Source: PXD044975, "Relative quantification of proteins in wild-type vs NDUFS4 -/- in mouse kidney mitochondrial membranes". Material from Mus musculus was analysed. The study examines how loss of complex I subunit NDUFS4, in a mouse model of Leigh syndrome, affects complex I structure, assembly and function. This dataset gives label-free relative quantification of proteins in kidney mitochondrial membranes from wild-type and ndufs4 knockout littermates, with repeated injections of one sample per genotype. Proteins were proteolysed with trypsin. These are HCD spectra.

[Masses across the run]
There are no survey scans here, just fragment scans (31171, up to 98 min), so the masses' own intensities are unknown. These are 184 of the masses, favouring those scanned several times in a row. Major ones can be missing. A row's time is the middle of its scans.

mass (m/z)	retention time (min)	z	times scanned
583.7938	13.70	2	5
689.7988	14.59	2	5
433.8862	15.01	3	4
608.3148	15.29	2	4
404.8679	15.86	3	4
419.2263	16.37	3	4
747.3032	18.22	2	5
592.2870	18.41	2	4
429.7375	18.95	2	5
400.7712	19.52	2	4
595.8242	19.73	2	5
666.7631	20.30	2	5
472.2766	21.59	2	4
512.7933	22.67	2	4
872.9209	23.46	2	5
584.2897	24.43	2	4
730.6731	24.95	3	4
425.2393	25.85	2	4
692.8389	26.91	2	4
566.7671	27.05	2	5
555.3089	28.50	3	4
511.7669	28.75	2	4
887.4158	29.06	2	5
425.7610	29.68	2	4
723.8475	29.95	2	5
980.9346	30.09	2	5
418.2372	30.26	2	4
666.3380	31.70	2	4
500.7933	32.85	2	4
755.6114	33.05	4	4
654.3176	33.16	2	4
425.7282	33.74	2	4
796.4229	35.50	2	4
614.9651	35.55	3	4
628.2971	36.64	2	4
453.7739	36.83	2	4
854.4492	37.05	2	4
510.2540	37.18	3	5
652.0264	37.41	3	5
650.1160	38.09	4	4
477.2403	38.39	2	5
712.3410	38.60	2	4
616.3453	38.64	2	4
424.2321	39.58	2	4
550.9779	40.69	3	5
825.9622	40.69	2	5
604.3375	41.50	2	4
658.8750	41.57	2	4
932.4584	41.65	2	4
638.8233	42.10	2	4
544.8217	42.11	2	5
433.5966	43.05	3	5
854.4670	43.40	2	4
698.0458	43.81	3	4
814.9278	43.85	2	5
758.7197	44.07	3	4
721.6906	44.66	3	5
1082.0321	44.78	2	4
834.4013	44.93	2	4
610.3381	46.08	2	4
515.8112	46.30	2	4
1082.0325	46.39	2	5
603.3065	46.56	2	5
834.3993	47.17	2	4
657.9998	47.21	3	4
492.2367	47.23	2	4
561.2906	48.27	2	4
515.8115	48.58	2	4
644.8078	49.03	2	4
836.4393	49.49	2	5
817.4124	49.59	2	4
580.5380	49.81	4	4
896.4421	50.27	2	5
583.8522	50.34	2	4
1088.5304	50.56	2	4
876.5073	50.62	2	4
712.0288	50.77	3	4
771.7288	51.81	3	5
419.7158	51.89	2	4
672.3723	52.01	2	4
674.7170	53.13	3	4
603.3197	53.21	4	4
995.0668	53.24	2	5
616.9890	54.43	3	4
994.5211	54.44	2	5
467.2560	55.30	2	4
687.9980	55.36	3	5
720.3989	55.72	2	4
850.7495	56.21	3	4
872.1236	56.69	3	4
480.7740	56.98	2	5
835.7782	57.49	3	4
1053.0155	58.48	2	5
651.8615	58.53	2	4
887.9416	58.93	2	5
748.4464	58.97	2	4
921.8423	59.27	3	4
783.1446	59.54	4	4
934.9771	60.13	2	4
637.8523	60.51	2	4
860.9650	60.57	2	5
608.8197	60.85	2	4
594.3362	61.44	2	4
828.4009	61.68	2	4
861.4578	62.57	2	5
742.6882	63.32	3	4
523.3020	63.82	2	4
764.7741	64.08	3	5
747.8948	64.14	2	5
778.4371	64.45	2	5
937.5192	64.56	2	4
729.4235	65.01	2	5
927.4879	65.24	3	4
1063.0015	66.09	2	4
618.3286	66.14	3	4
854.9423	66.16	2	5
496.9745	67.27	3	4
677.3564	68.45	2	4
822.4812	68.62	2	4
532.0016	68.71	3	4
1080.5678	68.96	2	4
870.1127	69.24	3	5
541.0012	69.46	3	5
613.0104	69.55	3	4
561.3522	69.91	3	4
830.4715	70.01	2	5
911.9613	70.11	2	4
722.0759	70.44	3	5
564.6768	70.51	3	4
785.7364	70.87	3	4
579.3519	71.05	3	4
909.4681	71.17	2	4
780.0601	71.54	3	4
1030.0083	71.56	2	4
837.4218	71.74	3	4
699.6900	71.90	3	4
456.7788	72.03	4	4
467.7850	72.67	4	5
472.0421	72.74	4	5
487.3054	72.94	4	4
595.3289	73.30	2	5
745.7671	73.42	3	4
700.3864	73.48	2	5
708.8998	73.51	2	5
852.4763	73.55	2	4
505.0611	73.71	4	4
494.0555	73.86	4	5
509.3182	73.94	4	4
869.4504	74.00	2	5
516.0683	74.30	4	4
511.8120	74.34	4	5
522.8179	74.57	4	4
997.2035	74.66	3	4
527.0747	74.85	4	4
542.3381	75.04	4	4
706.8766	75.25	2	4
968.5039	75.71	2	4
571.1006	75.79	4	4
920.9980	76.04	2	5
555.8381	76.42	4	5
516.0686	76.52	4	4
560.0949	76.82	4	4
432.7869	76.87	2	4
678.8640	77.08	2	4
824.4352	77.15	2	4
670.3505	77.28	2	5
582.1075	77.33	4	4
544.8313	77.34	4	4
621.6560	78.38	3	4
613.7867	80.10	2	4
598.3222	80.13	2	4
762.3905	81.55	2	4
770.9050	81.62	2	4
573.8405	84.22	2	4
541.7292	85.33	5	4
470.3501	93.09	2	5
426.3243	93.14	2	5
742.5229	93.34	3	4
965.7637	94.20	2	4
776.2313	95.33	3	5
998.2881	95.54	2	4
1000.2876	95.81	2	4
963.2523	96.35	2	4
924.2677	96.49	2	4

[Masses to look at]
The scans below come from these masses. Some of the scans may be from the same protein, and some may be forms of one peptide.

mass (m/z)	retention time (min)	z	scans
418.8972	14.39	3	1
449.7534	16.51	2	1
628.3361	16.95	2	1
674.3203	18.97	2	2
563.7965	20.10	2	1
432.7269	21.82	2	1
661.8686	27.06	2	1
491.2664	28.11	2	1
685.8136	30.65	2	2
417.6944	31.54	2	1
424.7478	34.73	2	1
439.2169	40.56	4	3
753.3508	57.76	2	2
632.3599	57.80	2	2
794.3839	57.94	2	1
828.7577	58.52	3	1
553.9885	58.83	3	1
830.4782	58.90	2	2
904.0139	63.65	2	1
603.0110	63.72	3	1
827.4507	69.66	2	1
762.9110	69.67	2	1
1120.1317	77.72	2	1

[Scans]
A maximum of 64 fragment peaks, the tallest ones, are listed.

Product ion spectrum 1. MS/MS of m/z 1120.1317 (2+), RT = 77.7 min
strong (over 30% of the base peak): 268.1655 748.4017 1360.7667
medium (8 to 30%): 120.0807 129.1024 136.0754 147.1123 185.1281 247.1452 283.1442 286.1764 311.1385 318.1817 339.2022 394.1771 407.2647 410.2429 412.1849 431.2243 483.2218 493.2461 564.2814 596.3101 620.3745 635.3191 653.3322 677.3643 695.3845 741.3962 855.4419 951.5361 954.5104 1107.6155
Fragment matches: y(1) at 147.1123, y(3) at 407.2647, y(5) at 620.3745, y(8) at 951.5361, y(10) at 1107.6155, y(13) at 1360.7667, b(2) at 185.1281, b(3) at 286.1764, b(5) at 596.3101, b(6) at 695.3845, y(1)-H2O at 129.1024, b(3)-H2O at 268.1655, b(4)-H2O at 431.2243, b(6)-H2O at 677.3643, b(7)-H2O at 748.4017, internal-FV at 247.1452, internal-YF-CO at 283.1442, internal-YF at 311.1385, internal-FVA at 318.1817, internal-ALPG at 339.2022, internal-TYF-H2O at 394.1771, internal-PGVGV at 410.2429, internal-TYF at 412.1849, imm. F at 120.0807, imm. Y at 136.0754
Top candidate: ALTYFVALPGVGVSMLNVFLK
ID confidence: very strong, 99%

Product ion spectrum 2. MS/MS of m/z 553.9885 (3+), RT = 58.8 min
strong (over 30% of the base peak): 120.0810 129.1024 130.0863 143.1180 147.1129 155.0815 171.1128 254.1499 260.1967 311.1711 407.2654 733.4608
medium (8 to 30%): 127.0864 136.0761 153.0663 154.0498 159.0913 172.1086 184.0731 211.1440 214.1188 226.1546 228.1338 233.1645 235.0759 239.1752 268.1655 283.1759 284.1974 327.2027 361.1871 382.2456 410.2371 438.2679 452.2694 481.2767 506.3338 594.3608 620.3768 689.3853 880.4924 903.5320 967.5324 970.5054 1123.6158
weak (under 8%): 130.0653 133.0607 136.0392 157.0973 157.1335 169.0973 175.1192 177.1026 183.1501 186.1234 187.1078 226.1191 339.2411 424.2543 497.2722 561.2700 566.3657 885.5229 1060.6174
Compared with scan 1, this peptide measures about 579.31 Da lighter. Shared peaks include scan 1's y(1), y(3) and y(5).
Fragment matches: y(1) at 147.1129, y(2) at 260.1967, y(3) at 407.2654, y(4) at 506.3338, y(5) at 620.3768, y(6) at 733.4608, y(7) at 880.4924, y(8) at 967.5324, y(10) at 1123.6158, b(2) at 171.1128, b(3) at 284.1974, b(5) at 438.2679, b(7) at 594.3608, y(1)-H2O at 129.1024, y(1)-NH3 at 130.0863, y(8)-CH4SO at 903.5320, a(2) at 143.1180, a(7) at 566.3657, internal-PG-CO at 127.0864, internal-PG at 155.0815, internal-GV at 157.0973, internal-VS-H2O at 169.0973, internal-LP-CO at 183.1501, internal-NV-CO at 186.1234, internal-VS at 187.1078, internal-LP at 211.1440, internal-NV at 214.1188, internal-LN at 228.1338, internal-SM[+15.9949] at 235.0759, internal-PGV at 254.1499, internal-LPG at 268.1655, internal-PGVG at 311.1711, internal-LNV at 327.2027, internal-NVF at 361.1871, internal-PGVGV at 410.2371, internal-PGVGVS at 497.2722, imm. F at 120.0810
Top candidate: VALPGVGVSM[+15.9949]LNVFLK
ID confidence: very strong, 99%

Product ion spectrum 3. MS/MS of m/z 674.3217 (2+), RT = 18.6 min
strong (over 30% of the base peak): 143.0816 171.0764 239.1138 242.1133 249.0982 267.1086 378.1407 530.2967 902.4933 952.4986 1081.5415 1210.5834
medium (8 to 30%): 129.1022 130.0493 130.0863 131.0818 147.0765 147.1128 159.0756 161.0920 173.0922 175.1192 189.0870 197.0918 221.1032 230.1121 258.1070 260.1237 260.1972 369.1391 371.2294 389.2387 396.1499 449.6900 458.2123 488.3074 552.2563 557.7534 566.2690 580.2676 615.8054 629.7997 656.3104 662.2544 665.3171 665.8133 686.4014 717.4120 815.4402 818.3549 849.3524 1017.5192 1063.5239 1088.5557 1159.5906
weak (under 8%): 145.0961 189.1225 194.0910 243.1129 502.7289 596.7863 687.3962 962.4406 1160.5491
Fragment matches: y(2) at 189.1225, y(5) at 530.2967, y(6) at 686.4014, y(7) at 815.4402, y(8) at 952.4986, y(9) at 1081.5415, y(10) at 1210.5834, b(2) at 267.1086, b(3) at 396.1499, b(5) at 662.2544, b(6) at 818.3549, b(9)²⁺ at 580.2676, b(10)²⁺ at 629.7997, y(9)-H2O at 1063.5239, y(10)-H2O²⁺ at 596.7863, b(2)-H2O at 249.0982, b(3)-H2O at 378.1407, b(7)-NH3²⁺ at 449.6900, a(2) at 239.1138, precursor-H2O²⁺ at 665.3171, precursor-NH3²⁺ at 665.8133
Top candidate: HEEHERPPFVA
ID confidence: strong, 90%

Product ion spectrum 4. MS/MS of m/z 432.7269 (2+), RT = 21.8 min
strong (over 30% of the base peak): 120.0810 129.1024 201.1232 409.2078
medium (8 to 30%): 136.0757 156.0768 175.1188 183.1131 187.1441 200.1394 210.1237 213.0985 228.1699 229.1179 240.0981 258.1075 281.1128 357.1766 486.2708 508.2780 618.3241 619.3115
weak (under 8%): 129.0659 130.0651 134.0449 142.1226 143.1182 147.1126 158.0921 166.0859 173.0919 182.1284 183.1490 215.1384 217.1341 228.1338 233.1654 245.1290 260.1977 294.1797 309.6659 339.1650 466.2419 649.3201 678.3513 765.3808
Fragment matches: y(1) at 134.0449, y(2) at 281.1128, y(3) at 409.2078, y(4) at 508.2780, y(6) at 765.3808, b(2) at 229.1179, b(3) at 357.1766, y(5)-H2O at 618.3241, y(5)-NH3 at 619.3115, y(5)-H2O²⁺ at 309.6659, b(3)-H2O at 339.1650, a(2) at 201.1232, imm. F at 120.0810
Top candidate: VEQVKFD
ID confidence: very strong, 99%

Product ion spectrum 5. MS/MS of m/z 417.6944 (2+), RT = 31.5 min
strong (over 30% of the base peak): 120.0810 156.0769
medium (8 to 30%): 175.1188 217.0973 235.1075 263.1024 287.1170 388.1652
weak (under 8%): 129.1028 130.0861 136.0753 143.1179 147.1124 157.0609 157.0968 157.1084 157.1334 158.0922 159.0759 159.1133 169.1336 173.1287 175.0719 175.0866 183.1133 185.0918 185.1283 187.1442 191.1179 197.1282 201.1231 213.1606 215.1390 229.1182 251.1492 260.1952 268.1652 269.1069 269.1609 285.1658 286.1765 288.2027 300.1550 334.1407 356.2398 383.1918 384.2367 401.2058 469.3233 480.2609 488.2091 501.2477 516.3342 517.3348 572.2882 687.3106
Fragment matches: y(1) at 156.0769, y(2) at 287.1170, y(3) at 388.1652, y(4) at 501.2477, y(5) at 572.2882, y(6) at 687.3106, b(2) at 263.1024, b(3) at 334.1407, y(2)-H2O at 269.1069, a(2) at 235.1075, internal-AL-CO at 157.1334, internal-AL at 185.1283, internal-LT-CO at 187.1442, internal-LT-H2O at 197.1282, internal-LT at 215.1390, internal-ALT-H2O at 268.1652, internal-ALT at 286.1765, internal-DAL at 300.1550, internal-DALT at 401.2058, imm. F at 120.0810
Top candidate: FDALTMH
ID confidence: very strong, 99%

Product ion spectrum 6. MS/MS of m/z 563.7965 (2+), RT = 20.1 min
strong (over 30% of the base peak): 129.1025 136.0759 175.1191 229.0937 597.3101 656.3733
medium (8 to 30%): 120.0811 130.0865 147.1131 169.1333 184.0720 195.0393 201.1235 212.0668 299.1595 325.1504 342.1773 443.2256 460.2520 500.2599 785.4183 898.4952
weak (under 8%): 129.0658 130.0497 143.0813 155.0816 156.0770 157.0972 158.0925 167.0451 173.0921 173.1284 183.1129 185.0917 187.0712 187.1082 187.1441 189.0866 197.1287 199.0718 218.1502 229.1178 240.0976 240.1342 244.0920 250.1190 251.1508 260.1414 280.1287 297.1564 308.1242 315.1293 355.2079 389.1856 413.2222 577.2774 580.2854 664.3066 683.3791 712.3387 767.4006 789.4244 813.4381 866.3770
Fragment matches: y(1) at 175.1191, y(4) at 460.2520, y(6) at 656.3733, y(7) at 785.4183, y(8) at 898.4952, b(2) at 229.0937, b(3) at 342.1773, y(1)-NH3 at 158.0925, y(4)-NH3 at 443.2256, y(7)-H2O at 767.4006, b(2)-NH3 at 212.0668, b(3)-NH3 at 325.1504, internal-PS-CO at 157.0972, internal-PV-CO at 169.1333, internal-PS at 185.0917, internal-ST at 189.0866, internal-PV at 197.1287
Top candidate: NNLEPVPSTR
ID confidence: very strong, 99%

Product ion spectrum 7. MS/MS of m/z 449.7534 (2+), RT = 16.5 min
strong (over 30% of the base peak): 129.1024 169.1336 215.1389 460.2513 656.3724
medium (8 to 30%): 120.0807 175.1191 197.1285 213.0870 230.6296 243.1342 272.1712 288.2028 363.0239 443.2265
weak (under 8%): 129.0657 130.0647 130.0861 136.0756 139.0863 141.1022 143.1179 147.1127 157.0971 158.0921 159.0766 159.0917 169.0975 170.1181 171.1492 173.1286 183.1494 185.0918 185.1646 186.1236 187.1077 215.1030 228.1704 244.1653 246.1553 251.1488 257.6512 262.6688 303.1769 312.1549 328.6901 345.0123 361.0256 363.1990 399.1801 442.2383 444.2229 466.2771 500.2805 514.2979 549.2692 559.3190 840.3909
Relative to scan 6, this peptide measures about 228.09 Da lighter. Recurring here: that scan's y(1), y(4) and y(6).
Fragment matches: y(1) at 175.1191, y(3) at 363.1990, y(4) at 460.2513, y(4)²⁺ at 230.6296, y(5) at 559.3190, y(6) at 656.3724, y(6)²⁺ at 328.6901, b(2) at 243.1342, y(1)-NH3 at 158.0921, y(4)-H2O at 442.2383, y(4)-NH3 at 443.2265, a(2) at 215.1389, internal-PS-CO at 157.0971, internal-PV-CO at 169.1336, internal-PS at 185.0918, internal-PV at 197.1285
Top candidate: LEPVPSTR
ID confidence: very strong, 99%

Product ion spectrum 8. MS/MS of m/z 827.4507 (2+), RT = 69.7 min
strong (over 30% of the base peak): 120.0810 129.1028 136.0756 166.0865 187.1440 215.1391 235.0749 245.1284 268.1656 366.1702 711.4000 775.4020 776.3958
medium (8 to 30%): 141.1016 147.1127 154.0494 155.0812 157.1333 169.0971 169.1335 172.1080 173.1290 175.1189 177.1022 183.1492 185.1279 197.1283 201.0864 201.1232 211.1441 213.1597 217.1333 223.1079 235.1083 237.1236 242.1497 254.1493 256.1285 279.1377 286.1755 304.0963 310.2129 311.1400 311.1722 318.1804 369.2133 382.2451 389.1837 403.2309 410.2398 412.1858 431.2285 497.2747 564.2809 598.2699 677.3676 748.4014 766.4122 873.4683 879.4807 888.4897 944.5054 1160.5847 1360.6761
Relative to scan 1, this peptide measures about 585.36 Da lighter. The peaks in common include that scan's b(2) and b(3). Moved by the same mass: that scan's y(8) to 366.1702 (y(3) here), y(13) to 775.4020 (y(8) here).
Fragment matches: y(2) at 279.1377, y(3) at 366.1702, y(8) at 775.4020, y(9) at 888.4897, b(2) at 185.1279, b(3) at 286.1755, b(7) at 766.4122, y(2)-CH4SO at 215.1391, y(8)-CH4SO at 711.4000, b(3)-H2O at 268.1656, b(4)-H2O at 431.2285, b(6)-H2O at 677.3676, b(7)-H2O at 748.4014, a(2) at 157.1333, internal-PGV at 254.1493, internal-PGVG at 311.1722, internal-FVA at 318.1804, internal-PGVGV at 410.2398, internal-TYF at 412.1858, internal-PGVGVS at 497.2747, imm. F at 120.0810, imm. Y at 136.0756
Top candidate: ALTYFVALPGVGVSM[+15.9949]L
ID confidence: strong, 85%
Lower-ranked matches: something else - very weak, 15%

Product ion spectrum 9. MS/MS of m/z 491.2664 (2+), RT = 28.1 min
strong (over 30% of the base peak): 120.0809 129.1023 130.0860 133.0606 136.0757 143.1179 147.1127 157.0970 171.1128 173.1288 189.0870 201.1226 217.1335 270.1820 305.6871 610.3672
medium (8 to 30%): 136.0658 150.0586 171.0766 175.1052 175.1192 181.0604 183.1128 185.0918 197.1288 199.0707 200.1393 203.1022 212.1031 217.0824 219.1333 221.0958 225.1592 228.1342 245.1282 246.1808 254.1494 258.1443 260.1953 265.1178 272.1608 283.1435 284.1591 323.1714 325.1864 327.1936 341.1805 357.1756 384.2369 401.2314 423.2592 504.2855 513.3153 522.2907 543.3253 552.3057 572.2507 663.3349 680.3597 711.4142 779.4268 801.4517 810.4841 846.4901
Fragment matches: y(1) at 147.1127, y(2) at 260.1953, y(3) at 423.2592, y(4) at 552.3057, y(5) at 680.3597, y(6) at 779.4268, b(2) at 203.1022, y(1)-H2O at 129.1023, y(1)-NH3 at 130.0860, y(5)-NH3 at 663.3349, b(2)-H2O at 185.0918, b(3)-H2O at 284.1591, a(2) at 175.1052, internal-VQE at 357.1756, imm. Y at 136.0757
Top candidate: TTVQEYLK
ID confidence: very strong, 99%

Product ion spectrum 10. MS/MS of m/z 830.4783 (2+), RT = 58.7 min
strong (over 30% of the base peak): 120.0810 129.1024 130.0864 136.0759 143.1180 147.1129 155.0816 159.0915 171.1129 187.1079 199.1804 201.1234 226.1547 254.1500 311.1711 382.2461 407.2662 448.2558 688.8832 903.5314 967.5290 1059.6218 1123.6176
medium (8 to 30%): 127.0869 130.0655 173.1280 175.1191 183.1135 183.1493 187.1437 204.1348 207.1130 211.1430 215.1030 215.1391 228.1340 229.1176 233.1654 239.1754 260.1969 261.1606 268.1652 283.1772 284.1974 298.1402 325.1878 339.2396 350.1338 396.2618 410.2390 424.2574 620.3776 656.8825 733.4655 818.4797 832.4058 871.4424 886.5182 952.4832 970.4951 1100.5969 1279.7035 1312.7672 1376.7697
Same neutral mass as scan 2, in a different charge state and at about the same time. The peaks in common include that scan's b(3), y(1), y(2), y(3), y(5), y(6), y(8) and y(10).
Fragment matches: y(1) at 147.1129, y(2) at 260.1969, y(3) at 407.2662, y(5) at 620.3776, y(6) at 733.4655, y(8) at 967.5290, y(10) at 1123.6176, y(12) at 1279.7035, y(13) at 1376.7697, y(13)²⁺ at 688.8832, b(2) at 171.1129, b(3) at 284.1974, y(1)-H2O at 129.1024, y(1)-NH3 at 130.0864, y(8)-CH4SO at 903.5314, y(10)-CH4SO at 1059.6218, y(13)-CH4SO at 1312.7672, y(13)-CH4SO²⁺ at 656.8825, a(2) at 143.1180, internal-PGV at 254.1500, internal-LPG at 268.1652, internal-PGVG at 311.1711, internal-PGVGV at 410.2390, imm. F at 120.0810
Top candidate: VALPGVGVSM[+15.9949]LNVFLK
ID confidence: very strong, 99%

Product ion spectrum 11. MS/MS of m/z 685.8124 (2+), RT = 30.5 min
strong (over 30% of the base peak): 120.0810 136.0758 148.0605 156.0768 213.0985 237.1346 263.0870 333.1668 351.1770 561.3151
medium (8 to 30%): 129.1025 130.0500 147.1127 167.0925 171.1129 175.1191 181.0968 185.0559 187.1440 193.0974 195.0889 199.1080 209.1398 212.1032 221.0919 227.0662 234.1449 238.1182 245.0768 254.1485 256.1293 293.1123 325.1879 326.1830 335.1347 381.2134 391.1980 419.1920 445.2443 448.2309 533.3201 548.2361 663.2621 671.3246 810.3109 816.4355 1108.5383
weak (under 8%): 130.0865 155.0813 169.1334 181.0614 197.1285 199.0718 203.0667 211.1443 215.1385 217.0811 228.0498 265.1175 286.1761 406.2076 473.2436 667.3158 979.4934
Fragment matches: y(1) at 148.0605, y(2) at 263.0870, y(7) at 810.3109, b(2) at 237.1346, b(3) at 351.1770, b(4) at 448.2309, b(5) at 561.3151, b(8) at 816.4355, b(9) at 979.4934, b(10) at 1108.5383, y(1)-H2O at 130.0500, y(2)-H2O at 245.0768, b(3)-H2O at 333.1668, a(2) at 209.1398, a(5) at 533.3201, internal-PTG-H2O at 238.1182, internal-PTG at 256.1293, internal-NPL at 325.1879, internal-PTGY at 419.1920, internal-PTGYE at 548.2361, internal-PTGYED at 663.2621, imm. Y at 136.0758
Top candidate: HVNPLPTGYEDE
ID confidence: very strong, 99%

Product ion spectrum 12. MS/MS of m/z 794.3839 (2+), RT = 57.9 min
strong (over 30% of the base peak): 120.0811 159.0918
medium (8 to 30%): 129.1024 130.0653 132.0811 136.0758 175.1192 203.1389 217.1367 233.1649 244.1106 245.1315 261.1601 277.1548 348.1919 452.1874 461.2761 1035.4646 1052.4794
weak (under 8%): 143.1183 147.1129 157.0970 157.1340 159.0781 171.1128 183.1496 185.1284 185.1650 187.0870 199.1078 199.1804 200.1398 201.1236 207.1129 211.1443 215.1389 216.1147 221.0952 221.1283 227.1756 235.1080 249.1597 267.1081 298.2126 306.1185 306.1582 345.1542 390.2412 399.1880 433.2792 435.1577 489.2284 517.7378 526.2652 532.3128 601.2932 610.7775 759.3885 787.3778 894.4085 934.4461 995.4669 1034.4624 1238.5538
Fragment matches: y(2) at 203.1389, b(4) at 452.1874, b(8) at 894.4085, b(9) at 995.4669, b(10) at 1052.4794, b(11) at 1238.5538, y(2)-H2O at 185.1284, b(3)-NH3 at 306.1185, b(4)-NH3 at 435.1577, b(9)-H2O²⁺ at 489.2284, b(10)-H2O at 1034.4624, b(10)-H2O²⁺ at 517.7378, b(11)-H2O²⁺ at 610.7775, internal-TG at 159.0781, internal-PT-CO at 171.1128, internal-PT at 199.1078, internal-FL-CO at 233.1649, internal-FL at 261.1601, internal-HE at 267.1081, internal-TGW at 345.1542, internal-PPTFTG at 601.2932, imm. F at 120.0811, imm. W at 159.0918
Top candidate: QGHEPPTFTGWFLA
ID confidence: strong, 85%
Lower-ranked matches: something else - very weak, 15%

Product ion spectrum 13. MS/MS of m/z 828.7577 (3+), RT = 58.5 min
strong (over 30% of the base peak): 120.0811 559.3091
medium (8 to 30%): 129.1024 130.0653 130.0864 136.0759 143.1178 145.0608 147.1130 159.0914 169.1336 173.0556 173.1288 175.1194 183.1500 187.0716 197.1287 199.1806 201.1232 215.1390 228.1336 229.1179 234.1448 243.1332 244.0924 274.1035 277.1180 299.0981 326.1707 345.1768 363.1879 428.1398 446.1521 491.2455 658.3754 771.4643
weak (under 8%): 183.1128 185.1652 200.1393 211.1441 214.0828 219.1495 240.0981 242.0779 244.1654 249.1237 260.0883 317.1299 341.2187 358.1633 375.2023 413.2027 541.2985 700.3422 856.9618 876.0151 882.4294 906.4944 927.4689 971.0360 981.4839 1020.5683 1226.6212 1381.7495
Fragment matches: y(1) at 147.1130, y(2) at 234.1448, y(3) at 363.1879, y(5) at 559.3091, y(6) at 658.3754, y(7) at 771.4643, y(14)²⁺ at 856.9618, y(15)²⁺ at 906.4944, b(2) at 173.0556, b(3) at 260.0883, b(5) at 446.1521, y(1)-H2O at 129.1024, y(1)-NH3 at 130.0864, y(3)-H2O at 345.1768, y(5)-H2O at 541.2985, b(3)-H2O at 242.0779, b(4)-H2O at 299.0981, b(5)-H2O at 428.1398, a(2) at 145.0608, internal-SGE at 274.1035, internal-PVE at 326.1707, internal-IED at 358.1633, internal-PVES at 413.2027, imm. W at 159.0914
Top candidate: DGSGEVQVWRIEDLELVPVESK
ID confidence: very strong, 99%

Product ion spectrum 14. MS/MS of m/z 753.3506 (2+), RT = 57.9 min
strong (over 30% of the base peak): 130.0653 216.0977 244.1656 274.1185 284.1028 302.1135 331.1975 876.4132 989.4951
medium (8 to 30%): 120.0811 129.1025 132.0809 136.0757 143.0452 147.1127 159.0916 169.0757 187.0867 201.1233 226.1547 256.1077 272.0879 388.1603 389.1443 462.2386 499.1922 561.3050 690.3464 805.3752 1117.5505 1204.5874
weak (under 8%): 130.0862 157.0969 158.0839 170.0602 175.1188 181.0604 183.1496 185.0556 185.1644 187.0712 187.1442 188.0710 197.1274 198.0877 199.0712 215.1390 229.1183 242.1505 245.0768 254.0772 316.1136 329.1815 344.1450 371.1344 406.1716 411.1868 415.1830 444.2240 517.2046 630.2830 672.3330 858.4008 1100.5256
Fragment matches: y(1) at 147.1127, y(2) at 244.1656, y(3) at 331.1975, y(4) at 462.2386, y(5) at 561.3050, y(6) at 690.3464, y(7) at 805.3752, y(8) at 876.4132, y(9) at 989.4951, y(10) at 1117.5505, y(11) at 1204.5874, b(2) at 302.1135, b(3) at 389.1443, b(4) at 517.2046, b(5) at 630.2830, y(1)-H2O at 129.1025, y(1)-NH3 at 130.0862, y(2)-H2O at 226.1547, y(4)-H2O at 444.2240, y(6)-H2O at 672.3330, y(8)-H2O at 858.4008, y(10)-NH3 at 1100.5256, b(2)-H2O at 284.1028, b(3)-H2O at 371.1344, b(4)-H2O at 499.1922, a(2) at 274.1185, internal-AD at 187.0712, internal-SQ-H2O at 198.0877, internal-EV-CO at 201.1233, internal-SQ at 216.0977, internal-EV at 229.1183, internal-QI at 242.1505, internal-DE at 245.0768, internal-ADE at 316.1136, internal-SQI at 329.1815, internal-DEV at 344.1450, internal-ADEV at 415.1830, imm. W at 159.0916
Top candidate: DWSQIADEVMSPK
ID confidence: very strong, 99%

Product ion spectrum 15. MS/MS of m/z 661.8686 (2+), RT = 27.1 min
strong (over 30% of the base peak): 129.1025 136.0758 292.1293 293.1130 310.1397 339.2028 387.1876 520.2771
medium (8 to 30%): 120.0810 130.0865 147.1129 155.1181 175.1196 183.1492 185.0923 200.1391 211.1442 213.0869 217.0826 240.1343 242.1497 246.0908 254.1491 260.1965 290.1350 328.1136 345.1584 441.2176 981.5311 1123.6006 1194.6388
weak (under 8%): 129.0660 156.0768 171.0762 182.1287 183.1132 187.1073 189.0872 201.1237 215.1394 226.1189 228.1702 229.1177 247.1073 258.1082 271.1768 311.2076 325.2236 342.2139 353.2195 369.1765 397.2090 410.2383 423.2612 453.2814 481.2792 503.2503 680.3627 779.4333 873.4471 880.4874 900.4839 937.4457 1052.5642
Compared with scan 9, the neutral mass is about 341.20 Da heavier. The peaks in common include scan 9's y(1), y(2), y(3), y(5) and y(6).
Fragment matches: y(1) at 147.1129, y(2) at 260.1965, y(3) at 423.2612, y(5) at 680.3627, y(6) at 779.4333, y(7) at 880.4874, y(8) at 981.5311, y(9) at 1052.5642, y(10) at 1123.6006, y(11) at 1194.6388, b(2) at 200.1391, b(3) at 271.1768, b(4) at 342.2139, b(9) at 900.4839, y(1)-H2O at 129.1025, y(1)-NH3 at 130.0865, b(2)-H2O at 182.1287, b(2)-NH3 at 183.1132, b(3)-NH3 at 254.1491, imm. Y at 136.0758
Top candidate: KAAATTVQEYLK
ID confidence: very strong, 99%

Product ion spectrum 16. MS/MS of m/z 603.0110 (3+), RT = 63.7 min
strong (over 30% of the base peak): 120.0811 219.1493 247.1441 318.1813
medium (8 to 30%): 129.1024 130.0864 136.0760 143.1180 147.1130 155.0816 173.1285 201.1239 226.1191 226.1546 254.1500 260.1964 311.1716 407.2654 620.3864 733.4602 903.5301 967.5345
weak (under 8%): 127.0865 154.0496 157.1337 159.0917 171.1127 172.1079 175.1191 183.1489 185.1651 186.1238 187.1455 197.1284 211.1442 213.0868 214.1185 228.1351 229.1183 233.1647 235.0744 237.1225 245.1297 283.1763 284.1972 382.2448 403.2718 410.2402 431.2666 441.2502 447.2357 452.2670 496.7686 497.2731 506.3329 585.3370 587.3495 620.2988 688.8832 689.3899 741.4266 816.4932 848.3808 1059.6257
Compared with scan 2, the neutral mass is about 147.07 Da heavier. The peaks in common include scan 2's y(1), y(2), y(3), y(4), y(6) and y(8). Moved by the same mass: that scan's b(2) to 318.1813 (b(3) here), b(3) to 431.2666 (b(4) here), b(5) to 585.3370 (b(6) here), b(7) to 741.4266 (b(8) here).
Fragment matches: y(1) at 147.1130, y(2) at 260.1964, y(3) at 407.2654, y(4) at 506.3329, y(6) at 733.4602, y(8) at 967.5345, y(13)²⁺ at 688.8832, b(2) at 247.1441, b(3) at 318.1813, b(4) at 431.2666, b(6) at 585.3370, b(8) at 741.4266, y(1)-H2O at 129.1024, y(1)-NH3 at 130.0864, y(7)-CH4SO at 816.4932, y(8)-CH4SO at 903.5301, y(10)-CH4SO at 1059.6257, a(2) at 219.1493, a(4) at 403.2718, internal-PG-CO at 127.0865, internal-VA-CO at 143.1180, internal-PG at 155.0816, internal-VA at 171.1127, internal-LP-CO at 183.1489, internal-NV-CO at 186.1238, internal-LP at 211.1442, internal-NV at 214.1185, internal-LN at 228.1351, internal-SM[+15.9949] at 235.0744, internal-PGV at 254.1500, internal-VAL at 284.1972, internal-PGVG at 311.1716, internal-PGVGV at 410.2402, internal-PGVGVS at 497.2731, imm. F at 120.0811, y(13)²⁺ isotope at 689.3899
Top candidate: FVALPGVGVSM[+15.9949]LNVFLK
ID confidence: very strong, 99%

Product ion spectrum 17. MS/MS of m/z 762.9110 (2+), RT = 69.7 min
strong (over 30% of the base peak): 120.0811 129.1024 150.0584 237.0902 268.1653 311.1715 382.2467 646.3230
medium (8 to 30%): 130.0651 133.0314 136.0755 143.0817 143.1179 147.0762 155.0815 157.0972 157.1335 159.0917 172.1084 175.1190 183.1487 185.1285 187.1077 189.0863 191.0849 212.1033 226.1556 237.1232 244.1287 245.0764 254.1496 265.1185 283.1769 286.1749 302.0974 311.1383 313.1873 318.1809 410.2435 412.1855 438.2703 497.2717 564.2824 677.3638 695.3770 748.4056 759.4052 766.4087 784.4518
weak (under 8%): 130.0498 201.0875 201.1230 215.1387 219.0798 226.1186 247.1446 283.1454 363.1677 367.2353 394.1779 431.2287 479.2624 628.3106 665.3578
Relative to scan 1, the neutral mass is about 714.44 Da lighter. Shared peaks include that scan's b(2), b(3) and b(6). Moved by the same mass: that scan's y(8) to 237.0902 (y(2) here), y(13) to 646.3230 (y(7) here).
Fragment matches: y(1) at 150.0584, y(2) at 237.0902, y(7) at 646.3230, y(8) at 759.4052, b(2) at 185.1285, b(3) at 286.1749, b(6) at 695.3770, b(7) at 766.4087, y(2)-H2O at 219.0798, y(7)-H2O at 628.3106, b(3)-H2O at 268.1653, b(4)-H2O at 431.2287, b(6)-H2O at 677.3638, b(7)-H2O at 748.4056, a(2) at 157.1335, internal-GV-CO at 129.1024, internal-PG at 155.0815, internal-GV at 157.0972, internal-VS at 187.1077, internal-LT at 215.1387, internal-GVS-H2O at 226.1186, internal-TY-CO at 237.1232, internal-GVS at 244.1287, internal-FV at 247.1446, internal-PGV at 254.1496, internal-TY at 265.1185, internal-YF-CO at 283.1454, internal-YF at 311.1383, internal-PGVG at 311.1715, internal-GVGV at 313.1873, internal-FVA at 318.1809, internal-LPGV at 367.2353, internal-TYF-H2O at 394.1779, internal-TYF at 412.1855, internal-PGVGVS at 497.2717, imm. F at 120.0811, imm. Y at 136.0755
Top candidate: ALTYFVALPGVGVSM
ID confidence: very strong, 99%

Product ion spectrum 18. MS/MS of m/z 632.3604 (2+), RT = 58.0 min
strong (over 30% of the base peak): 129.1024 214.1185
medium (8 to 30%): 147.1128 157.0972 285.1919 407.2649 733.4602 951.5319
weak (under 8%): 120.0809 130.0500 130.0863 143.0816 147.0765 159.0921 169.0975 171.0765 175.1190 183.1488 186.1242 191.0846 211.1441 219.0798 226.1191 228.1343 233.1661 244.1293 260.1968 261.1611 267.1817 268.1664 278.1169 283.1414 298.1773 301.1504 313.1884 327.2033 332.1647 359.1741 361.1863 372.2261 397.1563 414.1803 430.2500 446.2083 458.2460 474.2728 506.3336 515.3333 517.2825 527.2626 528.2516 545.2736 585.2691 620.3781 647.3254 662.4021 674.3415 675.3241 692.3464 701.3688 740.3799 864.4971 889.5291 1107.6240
Against scan 1, this peptide measures about 975.54 Da lighter. Recurring here: that scan's y(1), y(3), y(5), y(8) and y(10).
Fragment matches: y(1) at 147.1128, y(2) at 260.1968, y(3) at 407.2649, y(4) at 506.3336, y(5) at 620.3781, y(6) at 733.4602, y(7) at 864.4971, y(8) at 951.5319, y(10) at 1107.6240, b(2) at 157.0972, b(3) at 214.1185, b(4) at 313.1884, y(1)-NH3 at 130.0863, b(8)-H2O at 740.3799, a(2) at 129.1024, a(3) at 186.1242, a(4) at 285.1919, internal-SM-CO at 191.0846, internal-SM at 219.0798, internal-GVS-H2O at 226.1191, internal-LN at 228.1343, internal-FL-CO at 233.1661, internal-GVS at 244.1293, internal-FL at 261.1611, internal-LNV at 327.2033, internal-SML at 332.1647, internal-MLN at 359.1741, internal-NVF at 361.1863, internal-SMLN at 446.2083, internal-MLNV at 458.2460, internal-LNVF at 474.2728, imm. F at 120.0809
Top candidate: GVGVSMLNVFLK
ID confidence: very strong, 99%

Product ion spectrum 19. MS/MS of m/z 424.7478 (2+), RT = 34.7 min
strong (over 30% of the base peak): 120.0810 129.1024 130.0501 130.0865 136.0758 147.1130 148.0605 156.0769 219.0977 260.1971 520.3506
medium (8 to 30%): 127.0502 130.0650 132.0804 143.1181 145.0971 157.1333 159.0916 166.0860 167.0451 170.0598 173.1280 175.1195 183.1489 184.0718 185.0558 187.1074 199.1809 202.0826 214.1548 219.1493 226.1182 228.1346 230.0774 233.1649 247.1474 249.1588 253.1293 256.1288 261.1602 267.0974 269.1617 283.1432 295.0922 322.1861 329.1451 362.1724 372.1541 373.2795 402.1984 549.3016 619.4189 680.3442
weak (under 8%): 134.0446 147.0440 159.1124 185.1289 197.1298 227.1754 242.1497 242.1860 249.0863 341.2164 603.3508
Fragment matches: y(1) at 147.1130, y(2) at 260.1971, y(3) at 373.2795, y(4) at 520.3506, y(5) at 619.4189, b(2) at 230.0774, b(3) at 329.1451, y(1)-H2O at 129.1024, y(1)-NH3 at 130.0865, y(2)-H2O at 242.1860, a(2) at 202.0826, internal-DVF at 362.1724, imm. F at 120.0810
Top candidate: NDVFILK
ID confidence: very strong, 98%

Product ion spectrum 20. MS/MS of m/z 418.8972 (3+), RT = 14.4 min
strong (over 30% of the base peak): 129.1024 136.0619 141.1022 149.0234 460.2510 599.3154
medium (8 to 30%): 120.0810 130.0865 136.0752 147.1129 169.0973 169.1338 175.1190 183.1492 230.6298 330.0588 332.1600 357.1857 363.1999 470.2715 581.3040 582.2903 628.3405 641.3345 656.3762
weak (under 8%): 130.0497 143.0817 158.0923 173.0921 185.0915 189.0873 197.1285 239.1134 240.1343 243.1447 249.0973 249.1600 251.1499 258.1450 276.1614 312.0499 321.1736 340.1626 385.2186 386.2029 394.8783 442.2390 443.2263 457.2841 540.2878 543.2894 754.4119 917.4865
Relative to scan 6, this peptide measures about 128.09 Da heavier. Shared peaks include scan 6's y(1), y(4) and y(6). Shifted by that mass: that scan's b(2) to 357.1857 (b(3) here), b(3) to 470.2715 (b(4) here).
Fragment matches: y(1) at 175.1190, y(3) at 363.1999, y(4) at 460.2510, y(4)²⁺ at 230.6298, y(6) at 656.3762, b(2) at 243.1447, b(3) at 357.1857, b(4) at 470.2715, b(5) at 599.3154, y(1)-NH3 at 158.0923, y(4)-H2O at 442.2390, y(4)-NH3 at 443.2263, b(3)-NH3 at 340.1626, b(5)-H2O at 581.3040, b(5)-NH3 at 582.2903
Top candidate: KNNLEPVPSTR
ID confidence: very strong, 99%

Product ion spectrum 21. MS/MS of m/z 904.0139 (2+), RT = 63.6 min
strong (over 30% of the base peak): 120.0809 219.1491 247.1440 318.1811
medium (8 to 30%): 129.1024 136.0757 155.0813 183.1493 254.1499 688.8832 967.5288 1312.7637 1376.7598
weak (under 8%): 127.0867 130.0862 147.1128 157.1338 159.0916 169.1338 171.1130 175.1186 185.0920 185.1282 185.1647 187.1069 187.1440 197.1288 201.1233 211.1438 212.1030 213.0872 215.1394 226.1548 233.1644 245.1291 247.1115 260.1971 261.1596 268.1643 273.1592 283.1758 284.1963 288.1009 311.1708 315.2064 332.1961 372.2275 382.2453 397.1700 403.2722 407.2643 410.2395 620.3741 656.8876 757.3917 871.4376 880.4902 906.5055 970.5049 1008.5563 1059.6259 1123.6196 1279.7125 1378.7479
Same neutral mass as scan 16, at another charge and at about the same time. Shared peaks include that scan's b(2), b(3), y(1), y(2), y(3), y(8) and y(13)²⁺.
Fragment matches: y(1) at 147.1128, y(2) at 260.1971, y(3) at 407.2643, y(5) at 620.3741, y(7) at 880.4902, y(8) at 967.5288, y(10) at 1123.6196, y(12) at 1279.7125, y(13) at 1376.7598, y(13)²⁺ at 688.8832, b(2) at 247.1440, b(3) at 318.1811, y(1)-H2O at 129.1024, y(1)-NH3 at 130.0862, y(10)-CH4SO at 1059.6259, y(13)-CH4SO at 1312.7637, y(13)-CH4SO²⁺ at 656.8876, a(2) at 219.1491, internal-PG-CO at 127.0867, internal-PG at 155.0813, internal-AL-CO at 157.1338, internal-VA at 171.1130, internal-LP-CO at 183.1493, internal-AL at 185.1282, internal-VS at 187.1069, internal-LP at 211.1438, internal-FL-CO at 233.1644, internal-PGV at 254.1499, internal-FL at 261.1596, internal-LPG at 268.1643, internal-VAL at 284.1963, internal-PGVG at 311.1708, internal-PGVGV at 410.2395, imm. F at 120.0809
Top candidate: FVALPGVGVSM[+15.9949]LNVFLK
ID confidence: very strong, 99%

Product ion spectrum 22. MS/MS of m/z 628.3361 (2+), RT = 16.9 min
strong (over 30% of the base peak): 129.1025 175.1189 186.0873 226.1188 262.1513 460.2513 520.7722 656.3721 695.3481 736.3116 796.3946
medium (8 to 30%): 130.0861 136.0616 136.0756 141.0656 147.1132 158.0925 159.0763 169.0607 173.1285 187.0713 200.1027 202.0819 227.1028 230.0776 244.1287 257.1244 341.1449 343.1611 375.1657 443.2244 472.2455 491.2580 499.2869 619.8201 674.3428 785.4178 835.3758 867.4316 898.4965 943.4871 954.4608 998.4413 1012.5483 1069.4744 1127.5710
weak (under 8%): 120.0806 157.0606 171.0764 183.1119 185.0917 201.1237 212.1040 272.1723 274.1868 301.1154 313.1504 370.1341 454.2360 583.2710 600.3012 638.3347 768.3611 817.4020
Compared with scan 20, the neutral mass is about 0.99 Da heavier. The peaks in common include scan 20's y(1), y(4) and y(6). Moved by the same mass: that scan's b(2) to 244.1287, b(5) to 600.3012.
Fragment matches: y(1) at 175.1189, y(4) at 460.2513, y(6) at 656.3721, y(7) at 785.4178, y(8) at 898.4965, y(9) at 1012.5483, y(10) at 1127.5710, b(2) at 244.1287, b(5) at 600.3012, y(1)-NH3 at 158.0925, y(4)-NH3 at 443.2244, b(2)-H2O at 226.1188, b(2)-NH3 at 227.1028, b(3)-NH3 at 341.1449, b(4)-NH3 at 454.2360, b(5)-NH3 at 583.2710, precursor-NH3²⁺ at 619.8201, internal-N[+0.9840]NL at 343.1611
Top candidate: KN[+0.9840]NLEPVPSTR
ID confidence: very strong, 99%

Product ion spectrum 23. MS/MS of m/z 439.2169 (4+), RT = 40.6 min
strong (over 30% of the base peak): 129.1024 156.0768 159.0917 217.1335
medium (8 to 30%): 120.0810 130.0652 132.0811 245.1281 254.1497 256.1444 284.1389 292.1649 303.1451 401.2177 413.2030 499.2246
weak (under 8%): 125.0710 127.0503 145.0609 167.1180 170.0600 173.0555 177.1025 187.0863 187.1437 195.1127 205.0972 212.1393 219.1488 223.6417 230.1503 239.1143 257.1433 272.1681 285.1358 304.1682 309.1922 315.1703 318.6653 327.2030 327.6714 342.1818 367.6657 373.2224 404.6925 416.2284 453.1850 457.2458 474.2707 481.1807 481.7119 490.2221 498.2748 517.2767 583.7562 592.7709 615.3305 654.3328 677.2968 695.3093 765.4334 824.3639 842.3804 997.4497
Fragment matches: y(1) at 156.0768, y(2) at 303.1451, y(3) at 416.2284, y(4) at 517.2767, y(5) at 654.3328, y(5)²⁺ at 327.6714, y(7)²⁺ at 413.2030, y(9) at 997.4497, y(9)²⁺ at 499.2246, b(2) at 230.1503, b(3) at 327.2030, b(4) at 474.2707, y(2)-H2O at 285.1358, y(5)-H2O²⁺ at 318.6653, y(7)-NH3²⁺ at 404.6925, y(9)-H2O²⁺ at 490.2221, y(10)-NH3²⁺ at 583.7562, b(2)-H2O at 212.1393, b(3)-H2O at 309.1922, b(4)-NH3 at 457.2458, internal-GD-CO at 145.0609, internal-GD at 173.0555, internal-PF-CO at 217.1335, internal-HT at 239.1143, internal-PF at 245.1281, internal-PW-CO at 256.1444, internal-PW at 284.1389, internal-PFP at 342.1818, internal-KPF at 373.2224, imm. F at 120.0810, imm. W at 159.0917
Top candidate: TKPFPWGDGNHTLFH
ID confidence: very strong, 99%

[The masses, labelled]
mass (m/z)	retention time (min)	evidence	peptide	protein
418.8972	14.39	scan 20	KNNLEPVPSTR	Vil1
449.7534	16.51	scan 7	LEPVPSTR	Vil1
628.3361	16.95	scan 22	KN[+0.9840]NLEPVPSTR	Vil1
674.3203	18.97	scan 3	HEEHERPPFVA	Cox6a1
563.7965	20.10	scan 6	NNLEPVPSTR	Vil1
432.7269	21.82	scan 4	VEQVKFD	Vil1
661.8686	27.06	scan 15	KAAATTVQEYLK	Vil1
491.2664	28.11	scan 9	TTVQEYLK	Vil1
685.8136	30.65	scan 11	HVNPLPTGYEDE	Cox6a1
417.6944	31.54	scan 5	FDALTMH	Vil1
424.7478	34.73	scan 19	NDVFILK	Vil1
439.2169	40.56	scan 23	TKPFPWGDGNHTLFH	Cox6a1
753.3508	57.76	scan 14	DWSQIADEVMSPK	Vil1
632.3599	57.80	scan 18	GVGVSMLNVFLK	Cox6a1
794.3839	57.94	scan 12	QGHEPPTFTGWFLA	Vil1
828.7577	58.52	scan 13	DGSGEVQVWRIEDLELVPVESK	Vil1
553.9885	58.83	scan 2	VALPGVGVSM[+15.9949]LNVFLK	Cox6a1
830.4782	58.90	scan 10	VALPGVGVSM[+15.9949]LNVFLK	Cox6a1
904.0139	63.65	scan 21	FVALPGVGVSM[+15.9949]LNVFLK	Cox6a1
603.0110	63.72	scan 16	FVALPGVGVSM[+15.9949]LNVFLK	Cox6a1
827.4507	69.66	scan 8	ALTYFVALPGVGVSM[+15.9949]L	Cox6a1
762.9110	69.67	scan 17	ALTYFVALPGVGVSM	Cox6a1
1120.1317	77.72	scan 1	ALTYFVALPGVGVSMLNVFLK	Cox6a1

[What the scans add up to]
- Scans 1, 2, 3, 8, 10, 11, 16, 17, 18, 21 and 23: 9 peptides of Cytochrome c oxidase subunit 6A1, mitochondrial (Cox6a1, P43024). These scans cover residues 42-62, 65-75, 83-97 and 100-111 of its 111 residues.
- Scans 4, 5, 6, 7, 9, 12, 13, 14, 15, 19, 20 and 22: 11 peptides of Villin-1 (Vil1, Q62468). These scans cover residues 370-381, 395-416, 506-516, 543-549, 672-683, 700-713 and 737-749 of its 827 residues.